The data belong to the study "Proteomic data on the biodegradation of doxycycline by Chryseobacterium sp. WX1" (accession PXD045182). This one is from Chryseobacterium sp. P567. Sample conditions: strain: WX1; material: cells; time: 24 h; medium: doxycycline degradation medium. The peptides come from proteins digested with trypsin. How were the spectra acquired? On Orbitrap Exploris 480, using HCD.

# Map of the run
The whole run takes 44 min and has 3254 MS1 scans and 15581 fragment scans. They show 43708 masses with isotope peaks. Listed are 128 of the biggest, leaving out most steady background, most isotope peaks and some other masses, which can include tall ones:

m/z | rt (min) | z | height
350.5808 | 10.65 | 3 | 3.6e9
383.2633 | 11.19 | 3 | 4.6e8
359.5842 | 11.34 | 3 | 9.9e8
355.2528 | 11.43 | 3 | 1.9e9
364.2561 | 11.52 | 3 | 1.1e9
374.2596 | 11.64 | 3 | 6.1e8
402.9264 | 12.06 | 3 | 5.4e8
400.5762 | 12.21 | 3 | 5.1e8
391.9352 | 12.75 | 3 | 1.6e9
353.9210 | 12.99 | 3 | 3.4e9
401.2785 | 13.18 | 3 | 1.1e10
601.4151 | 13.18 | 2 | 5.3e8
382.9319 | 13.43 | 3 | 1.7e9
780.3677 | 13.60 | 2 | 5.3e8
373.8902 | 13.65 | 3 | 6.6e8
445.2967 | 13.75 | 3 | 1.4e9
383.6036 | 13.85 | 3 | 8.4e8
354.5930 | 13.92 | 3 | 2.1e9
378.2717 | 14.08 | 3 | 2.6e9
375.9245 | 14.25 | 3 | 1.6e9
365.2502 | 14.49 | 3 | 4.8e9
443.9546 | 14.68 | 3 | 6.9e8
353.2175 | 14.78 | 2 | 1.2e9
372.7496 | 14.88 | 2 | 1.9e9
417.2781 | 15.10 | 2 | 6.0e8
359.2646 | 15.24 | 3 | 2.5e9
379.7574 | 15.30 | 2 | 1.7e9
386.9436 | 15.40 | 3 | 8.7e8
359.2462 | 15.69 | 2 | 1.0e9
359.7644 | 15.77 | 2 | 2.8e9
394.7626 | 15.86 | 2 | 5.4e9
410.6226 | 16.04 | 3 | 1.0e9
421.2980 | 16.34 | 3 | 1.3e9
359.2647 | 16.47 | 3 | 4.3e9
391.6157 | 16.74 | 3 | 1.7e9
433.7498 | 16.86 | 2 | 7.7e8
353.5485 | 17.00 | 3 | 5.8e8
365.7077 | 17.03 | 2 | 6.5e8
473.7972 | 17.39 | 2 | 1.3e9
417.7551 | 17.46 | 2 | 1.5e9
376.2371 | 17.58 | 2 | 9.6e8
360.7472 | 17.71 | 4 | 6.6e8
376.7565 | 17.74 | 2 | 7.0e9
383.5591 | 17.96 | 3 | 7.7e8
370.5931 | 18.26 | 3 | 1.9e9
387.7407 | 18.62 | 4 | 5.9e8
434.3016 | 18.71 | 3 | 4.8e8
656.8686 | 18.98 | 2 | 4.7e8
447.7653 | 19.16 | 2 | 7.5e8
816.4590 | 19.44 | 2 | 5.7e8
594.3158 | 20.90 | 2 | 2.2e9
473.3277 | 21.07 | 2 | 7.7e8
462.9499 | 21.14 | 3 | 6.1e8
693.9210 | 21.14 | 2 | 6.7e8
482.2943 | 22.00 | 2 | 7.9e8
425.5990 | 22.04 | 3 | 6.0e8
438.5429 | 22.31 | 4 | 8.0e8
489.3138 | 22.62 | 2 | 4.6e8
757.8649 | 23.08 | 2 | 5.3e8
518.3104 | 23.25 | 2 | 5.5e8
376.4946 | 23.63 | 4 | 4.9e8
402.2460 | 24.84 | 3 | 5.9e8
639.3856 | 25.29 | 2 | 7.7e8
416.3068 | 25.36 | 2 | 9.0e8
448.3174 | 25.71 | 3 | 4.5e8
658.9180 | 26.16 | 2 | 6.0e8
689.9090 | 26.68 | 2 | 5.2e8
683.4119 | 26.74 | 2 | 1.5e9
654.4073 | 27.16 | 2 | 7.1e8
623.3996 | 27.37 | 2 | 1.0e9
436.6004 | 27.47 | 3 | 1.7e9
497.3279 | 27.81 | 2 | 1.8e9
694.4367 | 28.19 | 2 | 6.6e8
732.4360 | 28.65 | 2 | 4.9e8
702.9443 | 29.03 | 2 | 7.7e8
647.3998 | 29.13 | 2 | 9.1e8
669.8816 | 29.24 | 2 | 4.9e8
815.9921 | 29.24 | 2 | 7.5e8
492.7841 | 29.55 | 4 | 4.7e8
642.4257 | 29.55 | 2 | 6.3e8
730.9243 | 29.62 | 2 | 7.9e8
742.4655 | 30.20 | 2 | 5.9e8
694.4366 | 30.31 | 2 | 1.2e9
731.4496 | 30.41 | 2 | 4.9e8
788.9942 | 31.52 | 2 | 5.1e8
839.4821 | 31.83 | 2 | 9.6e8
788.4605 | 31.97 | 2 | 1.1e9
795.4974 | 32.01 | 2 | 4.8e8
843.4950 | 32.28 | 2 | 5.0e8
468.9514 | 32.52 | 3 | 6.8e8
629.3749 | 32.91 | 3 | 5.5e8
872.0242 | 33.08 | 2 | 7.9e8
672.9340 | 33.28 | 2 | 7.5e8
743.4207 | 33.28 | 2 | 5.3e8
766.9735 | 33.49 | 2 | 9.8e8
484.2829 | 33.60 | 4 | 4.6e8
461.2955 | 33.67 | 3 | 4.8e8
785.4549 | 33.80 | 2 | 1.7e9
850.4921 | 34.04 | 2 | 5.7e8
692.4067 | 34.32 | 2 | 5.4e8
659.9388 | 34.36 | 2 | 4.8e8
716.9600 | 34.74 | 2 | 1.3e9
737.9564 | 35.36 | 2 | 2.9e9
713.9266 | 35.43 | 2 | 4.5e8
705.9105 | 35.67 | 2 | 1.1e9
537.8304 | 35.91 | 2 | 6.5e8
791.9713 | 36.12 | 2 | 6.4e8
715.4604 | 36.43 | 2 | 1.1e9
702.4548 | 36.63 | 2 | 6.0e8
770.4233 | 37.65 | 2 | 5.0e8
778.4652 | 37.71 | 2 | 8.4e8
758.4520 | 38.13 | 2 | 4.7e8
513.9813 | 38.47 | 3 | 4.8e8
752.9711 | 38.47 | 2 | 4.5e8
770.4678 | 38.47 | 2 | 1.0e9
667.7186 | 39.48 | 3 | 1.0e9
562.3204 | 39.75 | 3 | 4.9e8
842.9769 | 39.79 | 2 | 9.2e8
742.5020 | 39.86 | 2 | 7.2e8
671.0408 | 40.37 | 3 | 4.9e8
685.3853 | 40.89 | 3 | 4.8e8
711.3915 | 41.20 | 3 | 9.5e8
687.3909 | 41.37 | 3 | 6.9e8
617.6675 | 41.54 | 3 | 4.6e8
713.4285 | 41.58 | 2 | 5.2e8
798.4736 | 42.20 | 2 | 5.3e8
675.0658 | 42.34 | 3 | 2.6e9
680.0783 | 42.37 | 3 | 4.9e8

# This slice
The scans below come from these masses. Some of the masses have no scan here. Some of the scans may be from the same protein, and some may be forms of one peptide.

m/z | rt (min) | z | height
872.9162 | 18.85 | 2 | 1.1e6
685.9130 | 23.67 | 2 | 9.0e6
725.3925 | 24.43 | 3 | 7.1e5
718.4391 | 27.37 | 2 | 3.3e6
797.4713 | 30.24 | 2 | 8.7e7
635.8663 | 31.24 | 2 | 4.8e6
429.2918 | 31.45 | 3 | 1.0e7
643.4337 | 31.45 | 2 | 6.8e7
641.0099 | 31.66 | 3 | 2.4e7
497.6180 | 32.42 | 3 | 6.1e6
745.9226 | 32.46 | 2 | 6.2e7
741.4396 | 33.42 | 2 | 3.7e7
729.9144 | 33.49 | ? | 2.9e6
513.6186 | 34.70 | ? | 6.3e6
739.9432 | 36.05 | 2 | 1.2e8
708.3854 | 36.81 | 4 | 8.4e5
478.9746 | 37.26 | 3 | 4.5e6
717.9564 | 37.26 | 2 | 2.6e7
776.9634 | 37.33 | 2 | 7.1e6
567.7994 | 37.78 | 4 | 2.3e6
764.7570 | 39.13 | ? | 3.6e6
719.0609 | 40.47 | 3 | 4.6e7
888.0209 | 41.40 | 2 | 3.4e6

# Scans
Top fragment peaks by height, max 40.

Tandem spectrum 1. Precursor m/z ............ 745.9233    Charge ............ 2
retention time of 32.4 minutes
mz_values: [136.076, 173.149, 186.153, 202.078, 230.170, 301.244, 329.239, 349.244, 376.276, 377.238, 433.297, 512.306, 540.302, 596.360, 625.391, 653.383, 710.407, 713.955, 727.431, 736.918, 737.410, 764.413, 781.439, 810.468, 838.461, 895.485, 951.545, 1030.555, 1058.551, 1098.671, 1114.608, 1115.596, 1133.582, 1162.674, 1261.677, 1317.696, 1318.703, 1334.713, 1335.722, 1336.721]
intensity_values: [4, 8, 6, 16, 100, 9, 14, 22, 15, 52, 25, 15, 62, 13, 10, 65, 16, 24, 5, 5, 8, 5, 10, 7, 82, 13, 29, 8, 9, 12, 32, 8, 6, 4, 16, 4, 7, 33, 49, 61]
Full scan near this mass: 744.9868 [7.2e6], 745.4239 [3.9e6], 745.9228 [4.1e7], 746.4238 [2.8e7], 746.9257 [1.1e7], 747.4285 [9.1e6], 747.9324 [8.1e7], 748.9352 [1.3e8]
Plausible peptides:
1. [+229.1629]-FYLGQGYGK[+229.1629]: 99%
From: DUF3575 domain-containing protein (EG352_12100, A0AAD0YW10, Chryseobacterium indologenes)
Fragment annotation:
376.276: y1 +K[+229.1629]
433.297: y2 +G
596.360: y3 +Y
781.439: y5 +QG
951.545: y7 +LG
1114.608: y8 +Y
377.238: b1 +[+229.1629]-F
540.302: b2 +Y
653.383: b3 +L
710.407: b4 +G
838.461: b5 +Q
895.485: b6 +G
1058.551: b7 +Y
764.413: y5-NH3
349.244: a1
512.306: a2
625.391: a3
810.468: a5
1030.555: a7
736.918: prec-H2O++
737.410: prec-NH3++
136.076: Y immonium
230.170: intact tag

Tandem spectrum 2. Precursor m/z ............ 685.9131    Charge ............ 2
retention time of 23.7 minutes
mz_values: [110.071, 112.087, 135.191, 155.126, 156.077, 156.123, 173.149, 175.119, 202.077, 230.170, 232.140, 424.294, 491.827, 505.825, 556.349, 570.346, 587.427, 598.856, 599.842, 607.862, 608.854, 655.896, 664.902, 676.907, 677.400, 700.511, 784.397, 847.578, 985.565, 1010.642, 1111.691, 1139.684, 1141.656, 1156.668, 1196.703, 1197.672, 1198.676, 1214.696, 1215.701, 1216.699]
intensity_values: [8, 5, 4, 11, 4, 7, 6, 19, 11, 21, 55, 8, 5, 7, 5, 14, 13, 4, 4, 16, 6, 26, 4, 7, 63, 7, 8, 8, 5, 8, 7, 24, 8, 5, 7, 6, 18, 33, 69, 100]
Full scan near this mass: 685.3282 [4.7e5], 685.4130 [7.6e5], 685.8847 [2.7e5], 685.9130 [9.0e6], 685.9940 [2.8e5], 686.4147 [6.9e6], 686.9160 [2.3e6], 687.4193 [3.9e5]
Plausible peptides:
1. [+229.1629]-K[+229.1629]LFYEGR: 99%
From: C-type cytochrome (EU348_12585, A0A411DNM5, Chryseobacterium indologenes)
Fragment annotation:
175.119: y1 +R
232.140: y2 +G
784.397: y6
587.427: b1 +[+229.1629]-K[+229.1629]
700.511: b2 +L
847.578: b3 +F
1010.642: b4 +Y
505.825: b4++
1139.684: b5 +E
570.346: b5++
1196.703: b6 +G
598.856: b6++
1111.691: a5
676.907: prec-H2O++
677.400: prec-NH3++
112.087: R-NH3 immonium
230.170: intact tag

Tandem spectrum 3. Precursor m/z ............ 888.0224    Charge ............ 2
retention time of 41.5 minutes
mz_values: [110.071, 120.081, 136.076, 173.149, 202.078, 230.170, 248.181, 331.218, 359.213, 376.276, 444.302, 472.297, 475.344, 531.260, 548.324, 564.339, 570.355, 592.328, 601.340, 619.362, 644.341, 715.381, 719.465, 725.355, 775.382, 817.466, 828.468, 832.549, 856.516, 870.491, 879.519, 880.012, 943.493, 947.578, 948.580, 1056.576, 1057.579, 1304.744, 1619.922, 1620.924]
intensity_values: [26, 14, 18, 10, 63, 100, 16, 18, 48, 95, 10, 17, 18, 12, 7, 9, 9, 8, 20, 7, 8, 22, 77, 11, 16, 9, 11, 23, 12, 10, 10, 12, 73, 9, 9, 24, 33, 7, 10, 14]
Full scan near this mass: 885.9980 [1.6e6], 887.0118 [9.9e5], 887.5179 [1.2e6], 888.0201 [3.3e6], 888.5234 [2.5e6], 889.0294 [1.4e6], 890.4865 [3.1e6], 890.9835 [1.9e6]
Plausible peptides:
1. [+229.1629]-EIENLDIPFVK[+229.1629]: 99%
From: DUF3575 domain-containing protein (EG352_12100, A0AAD0YW10, Chryseobacterium indologenes)
Fragment annotation:
376.276: y1 +K[+229.1629]
475.344: y2 +V
719.465: y4 +PF
832.549: y5 +I
947.578: y6 +D
359.213: b1 +[+229.1629]-E
472.297: b2 +I
601.340: b3 +E
715.381: b4 +N
828.468: b5 +L
943.493: b6 +D
1056.576: b7 +I
331.218: a1
444.302: a2
120.081: F immonium
230.170: intact tag
948.580: y6 isotope

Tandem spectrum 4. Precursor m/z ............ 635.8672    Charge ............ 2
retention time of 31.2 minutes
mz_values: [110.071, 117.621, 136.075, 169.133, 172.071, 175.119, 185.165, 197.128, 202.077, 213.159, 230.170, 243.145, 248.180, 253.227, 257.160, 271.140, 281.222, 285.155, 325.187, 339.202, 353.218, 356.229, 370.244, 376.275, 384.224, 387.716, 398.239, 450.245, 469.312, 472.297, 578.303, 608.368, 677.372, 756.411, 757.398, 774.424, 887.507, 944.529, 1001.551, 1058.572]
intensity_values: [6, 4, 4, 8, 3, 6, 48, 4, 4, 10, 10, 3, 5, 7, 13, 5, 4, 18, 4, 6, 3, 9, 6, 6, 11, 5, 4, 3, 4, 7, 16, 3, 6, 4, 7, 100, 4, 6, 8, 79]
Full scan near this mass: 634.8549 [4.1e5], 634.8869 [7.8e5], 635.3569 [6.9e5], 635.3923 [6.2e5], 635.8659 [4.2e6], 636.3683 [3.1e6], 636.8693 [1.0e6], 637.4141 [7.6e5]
Plausible peptides:
1. VIGGGLPVGAFAGR: 99%
From: Glutamate-1-semialdehyde 2,1-aminomutase (hemL, A0ABM8K4W0, Chryseobacterium gambrini)
Fragment annotation:
175.119: y1 +R
450.245: y4 +FAG
578.303: y6 +GA
677.372: y7 +V
774.424: y8 +P
387.716: y8++
887.507: y9 +L
944.529: y10 +G
1001.551: y11 +G
1058.572: y12 +G
213.159: b2 +VI
384.224: b5 +GGG
757.398: y8-NH3
185.165: a2
356.229: a5
169.133: internal PV-CO
172.071: internal GGG
197.128: internal PV
285.155: internal IGGG
325.187: internal GGLP

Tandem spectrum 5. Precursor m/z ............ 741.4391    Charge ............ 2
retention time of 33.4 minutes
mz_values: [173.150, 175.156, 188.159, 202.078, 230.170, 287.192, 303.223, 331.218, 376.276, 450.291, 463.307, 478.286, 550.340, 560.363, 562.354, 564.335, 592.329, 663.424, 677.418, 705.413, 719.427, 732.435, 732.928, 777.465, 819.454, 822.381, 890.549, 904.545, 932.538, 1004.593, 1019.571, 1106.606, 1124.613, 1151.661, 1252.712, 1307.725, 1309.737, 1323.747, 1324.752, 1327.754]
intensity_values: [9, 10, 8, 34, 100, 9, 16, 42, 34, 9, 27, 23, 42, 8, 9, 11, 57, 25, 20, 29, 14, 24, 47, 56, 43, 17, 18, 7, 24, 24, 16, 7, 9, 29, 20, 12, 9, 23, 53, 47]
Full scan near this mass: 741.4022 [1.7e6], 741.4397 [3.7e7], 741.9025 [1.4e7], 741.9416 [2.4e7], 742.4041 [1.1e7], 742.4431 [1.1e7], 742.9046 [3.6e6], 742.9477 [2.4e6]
Plausible peptides:
1. [+229.1629]-TFNINLSSK[+229.1629]: 99%
From: PorT family protein (EU348_13540, A0A411DPB4, Chryseobacterium indologenes)
Fragment annotation:
376.276: y1 +K[+229.1629]
463.307: y2 +S
550.340: y3 +S
663.424: y4 +L
777.465: y5 +N
890.549: y6 +I
1004.593: y7 +N
1151.661: y8 +F
331.218: b1 +[+229.1629]-T
478.286: b2 +F
592.329: b3 +N
705.413: b4 +I
819.454: b5 +N
932.538: b6 +L
1019.571: b7 +S
1106.606: b8 +S
303.223: a1
450.291: a2
564.335: a3
677.418: a4
904.545: a6
732.435: prec-H2O++
732.928: prec-NH3++
230.170: intact tag

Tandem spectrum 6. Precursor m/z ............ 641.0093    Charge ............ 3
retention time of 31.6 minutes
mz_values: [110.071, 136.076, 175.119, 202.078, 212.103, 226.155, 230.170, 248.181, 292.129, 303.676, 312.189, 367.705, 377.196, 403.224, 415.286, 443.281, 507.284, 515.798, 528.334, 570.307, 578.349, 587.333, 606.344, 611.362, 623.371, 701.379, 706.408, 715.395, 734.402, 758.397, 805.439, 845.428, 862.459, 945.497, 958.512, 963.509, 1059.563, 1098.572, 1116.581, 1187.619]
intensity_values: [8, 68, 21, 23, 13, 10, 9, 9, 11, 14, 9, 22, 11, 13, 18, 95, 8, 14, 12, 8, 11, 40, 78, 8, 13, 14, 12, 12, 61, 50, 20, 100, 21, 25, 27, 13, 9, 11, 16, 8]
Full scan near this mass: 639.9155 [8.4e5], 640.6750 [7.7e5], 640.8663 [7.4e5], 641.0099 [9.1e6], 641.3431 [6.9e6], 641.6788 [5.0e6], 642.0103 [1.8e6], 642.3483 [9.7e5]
Plausible peptides:
1. [+229.1629]-GGVYQAGTLSGNPLAMR: 99%
From: Glutamate-1-semialdehyde 2,1-aminomutase (hemL, A0ABM8K4W0, Chryseobacterium gambrini)
Fragment annotation:
175.119: y1 +R
377.196: y3 +AM
587.333: y5 +PL
701.379: y6 +N
758.397: y7 +G
845.428: y8 +S
958.512: y9 +L
1059.563: y10 +T
1116.581: y11 +G
1187.619: y12 +A
443.281: b3 +[+229.1629]-GGV
606.344: b4 +Y
734.402: b5 +Q
805.439: b6 +A
862.459: b7 +G
963.509: b8 +T
570.307: y5-NH3
1098.572: y11-H2O
945.497: b8-H2O
415.286: a3
578.349: a4
706.408: a5
212.103: internal NP
292.129: internal YQ
136.076: Y immonium
230.170: intact tag

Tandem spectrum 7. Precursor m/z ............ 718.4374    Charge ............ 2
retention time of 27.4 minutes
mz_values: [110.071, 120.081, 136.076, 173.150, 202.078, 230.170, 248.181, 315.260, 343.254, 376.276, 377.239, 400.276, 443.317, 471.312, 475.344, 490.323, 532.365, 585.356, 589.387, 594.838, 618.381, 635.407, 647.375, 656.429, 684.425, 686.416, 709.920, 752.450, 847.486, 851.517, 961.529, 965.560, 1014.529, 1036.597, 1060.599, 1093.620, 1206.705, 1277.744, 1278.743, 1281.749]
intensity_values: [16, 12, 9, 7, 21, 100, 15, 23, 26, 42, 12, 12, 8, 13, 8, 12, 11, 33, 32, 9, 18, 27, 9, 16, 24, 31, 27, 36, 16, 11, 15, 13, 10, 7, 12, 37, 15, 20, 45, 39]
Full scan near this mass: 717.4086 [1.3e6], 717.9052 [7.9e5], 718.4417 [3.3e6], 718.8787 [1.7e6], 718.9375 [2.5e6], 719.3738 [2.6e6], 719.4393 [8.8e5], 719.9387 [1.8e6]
Plausible peptides:
1. [+229.1629]-IGANVYGGVK[+229.1629]: 99%
From: PorT family protein (EU348_13540, A0A411DPB4, Chryseobacterium indologenes)
Fragment annotation:
376.276: y1 +K[+229.1629]
475.344: y2 +V
532.365: y3 +G
589.387: y4 +G
752.450: y5 +Y
851.517: y6 +V
965.560: y7 +N
1036.597: y8 +A
1093.620: y9 +G
343.254: b1 +[+229.1629]-I
400.276: b2 +G
471.312: b3 +A
585.356: b4 +N
684.425: b5 +V
847.486: b6 +Y
961.529: b8 +GG
1060.599: b9 +V
315.260: a1
443.317: a3
656.429: a5
709.920: prec-NH3++
136.076: Y immonium
230.170: intact tag

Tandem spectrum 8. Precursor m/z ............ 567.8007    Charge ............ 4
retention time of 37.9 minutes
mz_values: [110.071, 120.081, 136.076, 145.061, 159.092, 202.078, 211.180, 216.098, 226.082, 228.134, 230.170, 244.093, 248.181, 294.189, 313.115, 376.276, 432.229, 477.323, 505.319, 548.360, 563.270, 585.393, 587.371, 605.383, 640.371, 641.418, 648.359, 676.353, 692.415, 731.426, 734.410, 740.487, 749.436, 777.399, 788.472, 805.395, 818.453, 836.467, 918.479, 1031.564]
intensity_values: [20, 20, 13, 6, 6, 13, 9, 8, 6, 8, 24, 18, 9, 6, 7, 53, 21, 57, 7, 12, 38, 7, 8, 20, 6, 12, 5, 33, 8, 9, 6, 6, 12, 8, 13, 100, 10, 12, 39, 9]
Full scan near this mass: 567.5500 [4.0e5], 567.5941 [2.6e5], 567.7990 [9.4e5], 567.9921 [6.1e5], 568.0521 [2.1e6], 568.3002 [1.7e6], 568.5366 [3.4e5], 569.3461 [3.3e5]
Plausible peptides:
1. [+229.1629]-SDMLEIINESASGSGATK[+229.1629]: 99%
From: NAD(P)-dependent oxidoreductase (EU348_10615, A0A411DMR2, Chryseobacterium indologenes)
Fragment annotation:
376.276: y1 +K[+229.1629]
477.323: y2 +T
548.360: y3 +A
605.383: y4 +G
692.415: y5 +S
749.436: y6 +G
836.467: y7 +S
432.229: b2 +[+229.1629]-SD
563.270: b3 +M
676.353: b4 +L
805.395: b5 +E
918.479: b6 +I
1031.564: b7 +I
587.371: y4-H2O
294.189: y4-H2O++
731.426: y6-H2O
818.453: y7-H2O
648.359: a4
777.399: a5
145.061: internal SG
216.098: internal ASG
226.082: internal NE-H2O
228.134: internal IN
244.093: internal NE
230.170: intact tag

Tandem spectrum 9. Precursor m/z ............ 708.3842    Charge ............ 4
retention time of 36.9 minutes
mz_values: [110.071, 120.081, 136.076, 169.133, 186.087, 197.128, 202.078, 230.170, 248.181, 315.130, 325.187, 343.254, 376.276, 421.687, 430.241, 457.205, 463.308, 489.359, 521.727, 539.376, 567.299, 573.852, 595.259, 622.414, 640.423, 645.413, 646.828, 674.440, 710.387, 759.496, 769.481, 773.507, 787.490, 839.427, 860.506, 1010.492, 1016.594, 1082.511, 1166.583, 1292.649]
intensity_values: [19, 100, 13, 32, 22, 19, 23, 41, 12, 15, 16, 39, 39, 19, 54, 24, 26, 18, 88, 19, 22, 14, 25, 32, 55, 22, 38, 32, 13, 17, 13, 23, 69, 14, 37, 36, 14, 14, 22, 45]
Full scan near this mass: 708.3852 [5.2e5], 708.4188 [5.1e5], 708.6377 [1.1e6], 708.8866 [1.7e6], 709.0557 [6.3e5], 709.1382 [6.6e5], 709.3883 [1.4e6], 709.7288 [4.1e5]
Plausible peptides:
1. [+229.1629]-LPVTFPVQEGQLPLTYNHHPTGR: 90%
From: Beta-glucosidase (EU348_10015, A0A411DMA9, Chryseobacterium indologenes)
Fragment annotation:
430.241: y4
567.299: y5 +H
1082.511: y9
1292.649: y11 +PL
646.828: y11++
343.254: b1 +[+229.1629]-L
539.376: b3 +PV
640.423: b4 +T
787.490: b5 +F
622.414: b4-H2O
769.481: b5-H2O
759.496: a5
169.133: internal PV-CO
186.087: internal GQ
197.128: internal PV
315.130: internal QEG
325.187: internal PVQ
110.071: H immonium
120.081: F immonium
136.076: Y immonium
230.170: intact tag

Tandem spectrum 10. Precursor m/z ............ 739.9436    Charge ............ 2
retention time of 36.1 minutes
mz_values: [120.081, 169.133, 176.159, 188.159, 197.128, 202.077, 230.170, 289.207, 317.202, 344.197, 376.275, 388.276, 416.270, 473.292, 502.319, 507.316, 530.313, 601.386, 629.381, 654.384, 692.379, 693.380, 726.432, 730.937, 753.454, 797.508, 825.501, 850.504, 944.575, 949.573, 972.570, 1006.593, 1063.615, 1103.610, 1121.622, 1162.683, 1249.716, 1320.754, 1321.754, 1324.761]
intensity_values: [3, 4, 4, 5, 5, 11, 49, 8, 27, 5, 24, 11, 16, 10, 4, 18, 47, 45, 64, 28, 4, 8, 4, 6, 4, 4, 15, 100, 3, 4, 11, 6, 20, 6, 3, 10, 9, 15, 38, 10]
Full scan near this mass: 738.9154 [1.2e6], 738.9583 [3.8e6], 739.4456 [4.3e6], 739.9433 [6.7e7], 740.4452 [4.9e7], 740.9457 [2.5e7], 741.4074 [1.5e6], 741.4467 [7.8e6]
Plausible peptides:
1. [+229.1629]-SVGGVPVFMK[+229.1629]: 99%
From: Glutamate-1-semialdehyde 2,1-aminomutase (hemL, A0ABM8K4W0, Chryseobacterium gambrini)
Fragment annotation:
376.275: y1 +K[+229.1629]
507.316: y2 +M
654.384: y3 +F
753.454: y4 +V
850.504: y5 +P
949.573: y6 +V
1006.593: y7 +G
1063.615: y8 +G
1162.683: y9 +V
317.202: b1 +[+229.1629]-S
416.270: b2 +V
473.292: b3 +G
530.313: b4 +G
629.381: b5 +V
726.432: b6 +P
825.501: b7 +V
972.570: b8 +F
1103.610: b9 +M
289.207: a1
388.276: a2
502.319: a4
601.386: a5
797.508: a7
944.575: a8
730.937: prec-H2O++
169.133: internal VP-CO
197.128: internal VP
344.197: internal PVF
120.081: F immonium
230.170: intact tag

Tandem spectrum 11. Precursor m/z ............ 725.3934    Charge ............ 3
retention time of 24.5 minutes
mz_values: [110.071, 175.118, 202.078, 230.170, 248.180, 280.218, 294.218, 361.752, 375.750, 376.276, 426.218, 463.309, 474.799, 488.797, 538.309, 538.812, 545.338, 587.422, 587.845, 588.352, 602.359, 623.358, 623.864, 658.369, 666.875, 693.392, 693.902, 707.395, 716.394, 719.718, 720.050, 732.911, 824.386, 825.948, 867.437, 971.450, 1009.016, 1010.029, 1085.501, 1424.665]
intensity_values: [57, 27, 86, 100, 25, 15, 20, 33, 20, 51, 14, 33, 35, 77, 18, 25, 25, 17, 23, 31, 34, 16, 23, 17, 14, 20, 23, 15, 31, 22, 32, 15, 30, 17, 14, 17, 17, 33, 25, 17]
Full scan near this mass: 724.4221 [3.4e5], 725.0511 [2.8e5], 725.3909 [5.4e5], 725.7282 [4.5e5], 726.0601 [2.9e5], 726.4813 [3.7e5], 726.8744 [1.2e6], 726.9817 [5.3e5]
Plausible peptides:
1. [+229.1629]-K[+229.1629]YPEINFGGHFHNR: 99%
From: Hydroxymethylglutaryl-CoA lyase (EG352_15390, A0A1Z3W6E8, Chryseobacterium indologenes)
Fragment annotation:
175.118: y1 +R
426.218: y3 +HN
824.386: y7
971.450: y8 +F
1085.501: y9 +N
1424.665: y12 +PEI
587.422: b1 +[+229.1629]-K[+229.1629]
294.218: b1++
375.750: b2++ +Y
488.797: b4++ +PE
545.338: b5++ +I
602.359: b6++ +N
732.911: b9++ +FGG
719.718: prec-NH3+++
110.071: H immonium
230.170: intact tag
720.050: prec-NH3+++ isotope

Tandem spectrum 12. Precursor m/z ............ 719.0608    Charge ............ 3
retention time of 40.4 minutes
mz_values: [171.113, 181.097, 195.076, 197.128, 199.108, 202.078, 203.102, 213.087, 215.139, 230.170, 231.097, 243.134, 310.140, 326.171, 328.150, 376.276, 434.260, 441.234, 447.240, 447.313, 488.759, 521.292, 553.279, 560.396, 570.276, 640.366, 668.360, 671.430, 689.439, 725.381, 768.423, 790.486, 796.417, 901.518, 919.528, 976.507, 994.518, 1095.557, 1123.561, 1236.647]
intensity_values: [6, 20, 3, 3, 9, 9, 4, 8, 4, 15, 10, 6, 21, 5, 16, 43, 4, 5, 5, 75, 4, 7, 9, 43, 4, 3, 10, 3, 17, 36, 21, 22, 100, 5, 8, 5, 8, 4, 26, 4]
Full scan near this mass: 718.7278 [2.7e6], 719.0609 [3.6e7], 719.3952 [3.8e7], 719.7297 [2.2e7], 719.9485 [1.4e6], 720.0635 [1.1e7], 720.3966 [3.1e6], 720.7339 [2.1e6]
Plausible peptides:
1. [+229.1629]-GFSFGAPTELETEIAK[+229.1629]: 99%
From: Glutamate-1-semialdehyde 2,1-aminomutase (hemL, A0ABM8K4W0, Chryseobacterium gambrini)
Fragment annotation:
376.276: y1 +K[+229.1629]
447.313: y2 +A
560.396: y3 +I
689.439: y4 +E
790.486: y5 +T
919.528: y6 +E
434.260: b2 +[+229.1629]-GF
521.292: b3 +S
668.360: b4 +F
725.381: b5 +G
796.417: b6 +A
994.518: b8 +PT
1123.561: b9 +E
1236.647: b10 +L
671.430: y4-H2O
901.518: y6-H2O
976.507: b8-H2O
640.366: a4
768.423: a6
171.113: internal PT-CO
181.097: internal PT-H2O
199.108: internal PT
203.102: internal TE-CO
213.087: internal TE-H2O
215.139: internal EL-CO
231.097: internal TE
243.134: internal EL
310.140: internal PTE-H2O
328.150: internal PTE
441.234: internal PTEL
570.276: internal PTELE
230.170: intact tag

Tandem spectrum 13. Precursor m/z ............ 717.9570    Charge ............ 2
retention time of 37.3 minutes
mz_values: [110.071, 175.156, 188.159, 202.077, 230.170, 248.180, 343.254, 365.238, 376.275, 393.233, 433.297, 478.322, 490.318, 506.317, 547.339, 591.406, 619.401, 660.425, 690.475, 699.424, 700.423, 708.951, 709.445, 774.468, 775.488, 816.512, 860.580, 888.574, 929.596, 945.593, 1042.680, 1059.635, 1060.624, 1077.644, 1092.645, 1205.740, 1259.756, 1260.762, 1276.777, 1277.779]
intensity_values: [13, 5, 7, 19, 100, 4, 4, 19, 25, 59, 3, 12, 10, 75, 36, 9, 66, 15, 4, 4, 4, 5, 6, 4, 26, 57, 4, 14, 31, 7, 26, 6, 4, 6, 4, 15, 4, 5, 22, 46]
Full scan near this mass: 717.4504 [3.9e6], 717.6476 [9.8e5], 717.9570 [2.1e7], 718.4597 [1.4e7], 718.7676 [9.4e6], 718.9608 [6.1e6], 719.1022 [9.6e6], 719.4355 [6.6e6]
Plausible peptides:
1. [+229.1629]-YLIVGLGNK[+229.1629]: 95%
From: Peptidyl-tRNA hydrolase (pth, A0A411DR74, Chryseobacterium indologenes)
Fragment annotation:
376.275: y1 +K[+229.1629]
490.318: y2 +N
547.339: y3 +G
660.425: y4 +L
816.512: y6 +VG
929.596: y7 +I
1042.680: y8 +L
393.233: b1 +[+229.1629]-Y
506.317: b2 +L
619.401: b3 +I
775.488: b5 +VG
888.574: b6 +L
945.593: b7 +G
1059.635: b8 +N
700.423: y5-NH3
365.238: a1
478.322: a2
591.406: a3
860.580: a6
708.951: prec-H2O++
709.445: prec-NH3++
230.170: intact tag

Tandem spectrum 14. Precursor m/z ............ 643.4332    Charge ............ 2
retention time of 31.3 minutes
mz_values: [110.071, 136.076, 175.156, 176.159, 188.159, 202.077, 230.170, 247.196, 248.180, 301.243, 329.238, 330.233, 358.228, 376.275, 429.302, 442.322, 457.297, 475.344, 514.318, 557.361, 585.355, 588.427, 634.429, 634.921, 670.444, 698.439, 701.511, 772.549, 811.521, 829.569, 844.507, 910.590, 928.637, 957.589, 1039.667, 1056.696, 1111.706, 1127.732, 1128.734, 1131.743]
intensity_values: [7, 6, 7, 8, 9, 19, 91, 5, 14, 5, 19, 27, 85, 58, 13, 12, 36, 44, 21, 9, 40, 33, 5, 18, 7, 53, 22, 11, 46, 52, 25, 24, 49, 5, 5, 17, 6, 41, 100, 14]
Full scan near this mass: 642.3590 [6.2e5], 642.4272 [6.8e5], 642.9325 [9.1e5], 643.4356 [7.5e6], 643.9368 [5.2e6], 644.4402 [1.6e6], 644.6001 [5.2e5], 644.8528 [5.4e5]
Plausible peptides:
1. [+229.1629]-QVGALIVK[+229.1629]: 99%
From: dCMP deaminase family protein (EG352_13550, A0A1Z3W5J1, Chryseobacterium indologenes)
Fragment annotation:
376.275: y1 +K[+229.1629]
475.344: y2 +V
588.427: y3 +I
701.511: y4 +L
772.549: y5 +A
829.569: y6 +G
928.637: y7 +V
358.228: b1 +[+229.1629]-Q
457.297: b2 +V
514.318: b3 +G
585.355: b4 +A
698.439: b5 +L
811.521: b6 +I
910.590: b7 +V
330.233: a1
429.302: a2
557.361: a4
670.444: a5
634.429: prec-H2O++
634.921: prec-NH3++
230.170: intact tag

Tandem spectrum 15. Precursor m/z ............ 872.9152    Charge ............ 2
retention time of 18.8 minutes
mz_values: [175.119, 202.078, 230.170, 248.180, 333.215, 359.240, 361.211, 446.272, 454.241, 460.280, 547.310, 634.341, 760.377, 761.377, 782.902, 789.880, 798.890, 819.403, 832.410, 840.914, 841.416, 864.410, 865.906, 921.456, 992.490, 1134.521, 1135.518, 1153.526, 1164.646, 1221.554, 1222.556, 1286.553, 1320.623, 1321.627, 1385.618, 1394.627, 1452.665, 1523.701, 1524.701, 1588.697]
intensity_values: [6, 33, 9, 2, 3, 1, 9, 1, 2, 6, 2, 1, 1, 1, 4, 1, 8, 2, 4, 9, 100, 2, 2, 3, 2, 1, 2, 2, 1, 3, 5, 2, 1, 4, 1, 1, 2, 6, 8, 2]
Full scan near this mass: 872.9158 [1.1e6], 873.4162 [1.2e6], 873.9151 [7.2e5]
Plausible peptides:
1. [+229.1629]-MVSSGTEAC[+57.0215]M[+15.9949]SAIR: 90%
From: Glutamate-1-semialdehyde 2,1-aminomutase (hemL, A0ABM8K4W0, Chryseobacterium gambrini)
Fragment annotation:
175.119: y1 +R
359.240: y3 +AI
446.272: y4 +S
361.211: b1 +[+229.1629]-M
460.280: b2 +V
547.310: b3 +S
634.341: b4 +S
921.456: b7 +GTE
992.490: b8 +A
760.377: y7-CH4SO
1221.554: y12-CH4SO
1320.623: y13-CH4SO
1134.521: b9-H2O
333.215: a1
840.914: prec-CH4SO++
230.170: intact tag
1135.518: b9-H2O isotope

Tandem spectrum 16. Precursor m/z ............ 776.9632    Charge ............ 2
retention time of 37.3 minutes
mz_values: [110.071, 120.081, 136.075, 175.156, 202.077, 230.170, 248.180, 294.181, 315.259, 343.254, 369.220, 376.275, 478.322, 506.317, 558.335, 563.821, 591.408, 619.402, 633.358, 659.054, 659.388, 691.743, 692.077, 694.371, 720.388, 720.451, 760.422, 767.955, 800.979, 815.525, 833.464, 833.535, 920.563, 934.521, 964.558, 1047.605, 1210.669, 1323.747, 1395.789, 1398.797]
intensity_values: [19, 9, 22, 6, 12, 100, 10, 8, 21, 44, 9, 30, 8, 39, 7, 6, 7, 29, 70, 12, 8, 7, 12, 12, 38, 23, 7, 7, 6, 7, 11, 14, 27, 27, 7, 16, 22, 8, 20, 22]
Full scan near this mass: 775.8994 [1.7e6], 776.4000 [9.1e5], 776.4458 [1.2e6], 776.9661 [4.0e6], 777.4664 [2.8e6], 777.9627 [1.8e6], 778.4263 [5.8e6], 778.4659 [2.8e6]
Plausible peptides:
1. [+229.1629]-LYLTLSPC[+57.0215]K[+229.1629]: 99%
From: dCMP deaminase family protein (EG352_13550, A0A1Z3W5J1, Chryseobacterium indologenes)
Fragment annotation:
376.275: y1 +K[+229.1629]
633.358: y3 +PC[+57.0215]
720.388: y4 +S
934.521: y6 +TL
1047.605: y7 +L
1210.669: y8 +Y
343.254: b1 +[+229.1629]-L
506.317: b2 +Y
619.402: b3 +L
720.451: b4 +T
833.535: b5 +L
920.563: b6 +S
815.525: b5-H2O
315.259: a1
478.322: a2
591.408: a3
767.955: prec-H2O++
136.075: Y immonium
230.170: intact tag

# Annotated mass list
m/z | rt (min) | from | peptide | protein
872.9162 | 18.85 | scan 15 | [+229.1629]-MVSSGTEAC[+57.0215]M[+15.9949]SAIR | hemL
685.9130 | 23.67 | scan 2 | [+229.1629]-K[+229.1629]LFYEGR | C-type cytochrome (A0A411DNM5)
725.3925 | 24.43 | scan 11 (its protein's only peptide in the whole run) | [+229.1629]-K[+229.1629]YPEINFGGHFHNR | Hydroxymethylglutaryl-CoA lyase (A0A1Z3W6E8) (rests on one peptide)
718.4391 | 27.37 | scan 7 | [+229.1629]-IGANVYGGVK[+229.1629] | PorT family protein (A0A411DPB4)
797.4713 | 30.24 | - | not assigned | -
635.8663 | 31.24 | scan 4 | VIGGGLPVGAFAGR | hemL
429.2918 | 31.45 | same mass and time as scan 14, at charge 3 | [+229.1629]-QVGALIVK[+229.1629] | dCMP deaminase family protein (A0A1Z3W5J1)
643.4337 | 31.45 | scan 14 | [+229.1629]-QVGALIVK[+229.1629] | dCMP deaminase family protein (A0A1Z3W5J1)
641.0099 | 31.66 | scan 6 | [+229.1629]-GGVYQAGTLSGNPLAMR | hemL
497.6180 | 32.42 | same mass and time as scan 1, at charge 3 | [+229.1629]-FYLGQGYGK[+229.1629] | DUF3575 domain-containing protein (A0AAD0YW10)
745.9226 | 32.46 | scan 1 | [+229.1629]-FYLGQGYGK[+229.1629] | DUF3575 domain-containing protein (A0AAD0YW10)
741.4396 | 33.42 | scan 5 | [+229.1629]-TFNINLSSK[+229.1629] | PorT family protein (A0A411DPB4)
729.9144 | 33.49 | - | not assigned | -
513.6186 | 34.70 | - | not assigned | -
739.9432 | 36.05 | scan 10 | [+229.1629]-SVGGVPVFMK[+229.1629] | hemL
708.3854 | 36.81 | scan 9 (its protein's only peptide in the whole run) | [+229.1629]-LPVTFPVQEGQLPLTYNHHPTGR | Beta-glucosidase (A0A411DMA9) (rests on one peptide)
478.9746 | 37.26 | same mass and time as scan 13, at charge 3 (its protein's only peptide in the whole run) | [+229.1629]-YLIVGLGNK[+229.1629] | pth (rests on one peptide)
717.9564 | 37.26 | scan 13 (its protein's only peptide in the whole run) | [+229.1629]-YLIVGLGNK[+229.1629] | pth (rests on one peptide)
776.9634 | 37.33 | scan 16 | [+229.1629]-LYLTLSPC[+57.0215]K[+229.1629] | dCMP deaminase family protein (A0A1Z3W5J1)
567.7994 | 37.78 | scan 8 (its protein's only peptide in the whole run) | [+229.1629]-SDMLEIINESASGSGATK[+229.1629] | NAD(P)-dependent oxidoreductase (A0A411DMR2) (rests on one peptide)
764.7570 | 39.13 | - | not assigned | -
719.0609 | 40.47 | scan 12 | [+229.1629]-GFSFGAPTELETEIAK[+229.1629] | hemL
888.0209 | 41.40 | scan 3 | [+229.1629]-EIENLDIPFVK[+229.1629] | DUF3575 domain-containing protein (A0AAD0YW10)

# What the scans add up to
- Scans 1 and 3: 2 peptides of DUF3575 domain-containing protein (EG352_12100, A0AAD0YW10, Chryseobacterium indologenes). These scans cover residues 101-109 and 209-219 of its 250 residues.
- Scans 4, 6, 10, 12 and 15: 5 peptides of Glutamate-1-semialdehyde 2,1-aminomutase (hemL, A0ABM8K4W0, Chryseobacterium gambrini). These scans cover residues 30-39, 84-99, 113-126, 268-281 and 292-308 of its 427 residues.
- Scans 5 and 7: 2 peptides of PorT family protein (EU348_13540, A0A411DPB4, Chryseobacterium indologenes). These scans cover residues 23-31 and 267-276 of its 346 residues.
- Scans 14 and 16: 2 peptides of dCMP deaminase family protein (EG352_13550, A0A1Z3W5J1, Chryseobacterium indologenes). These scans cover residues 25-32 and 86-94 of its 140 residues.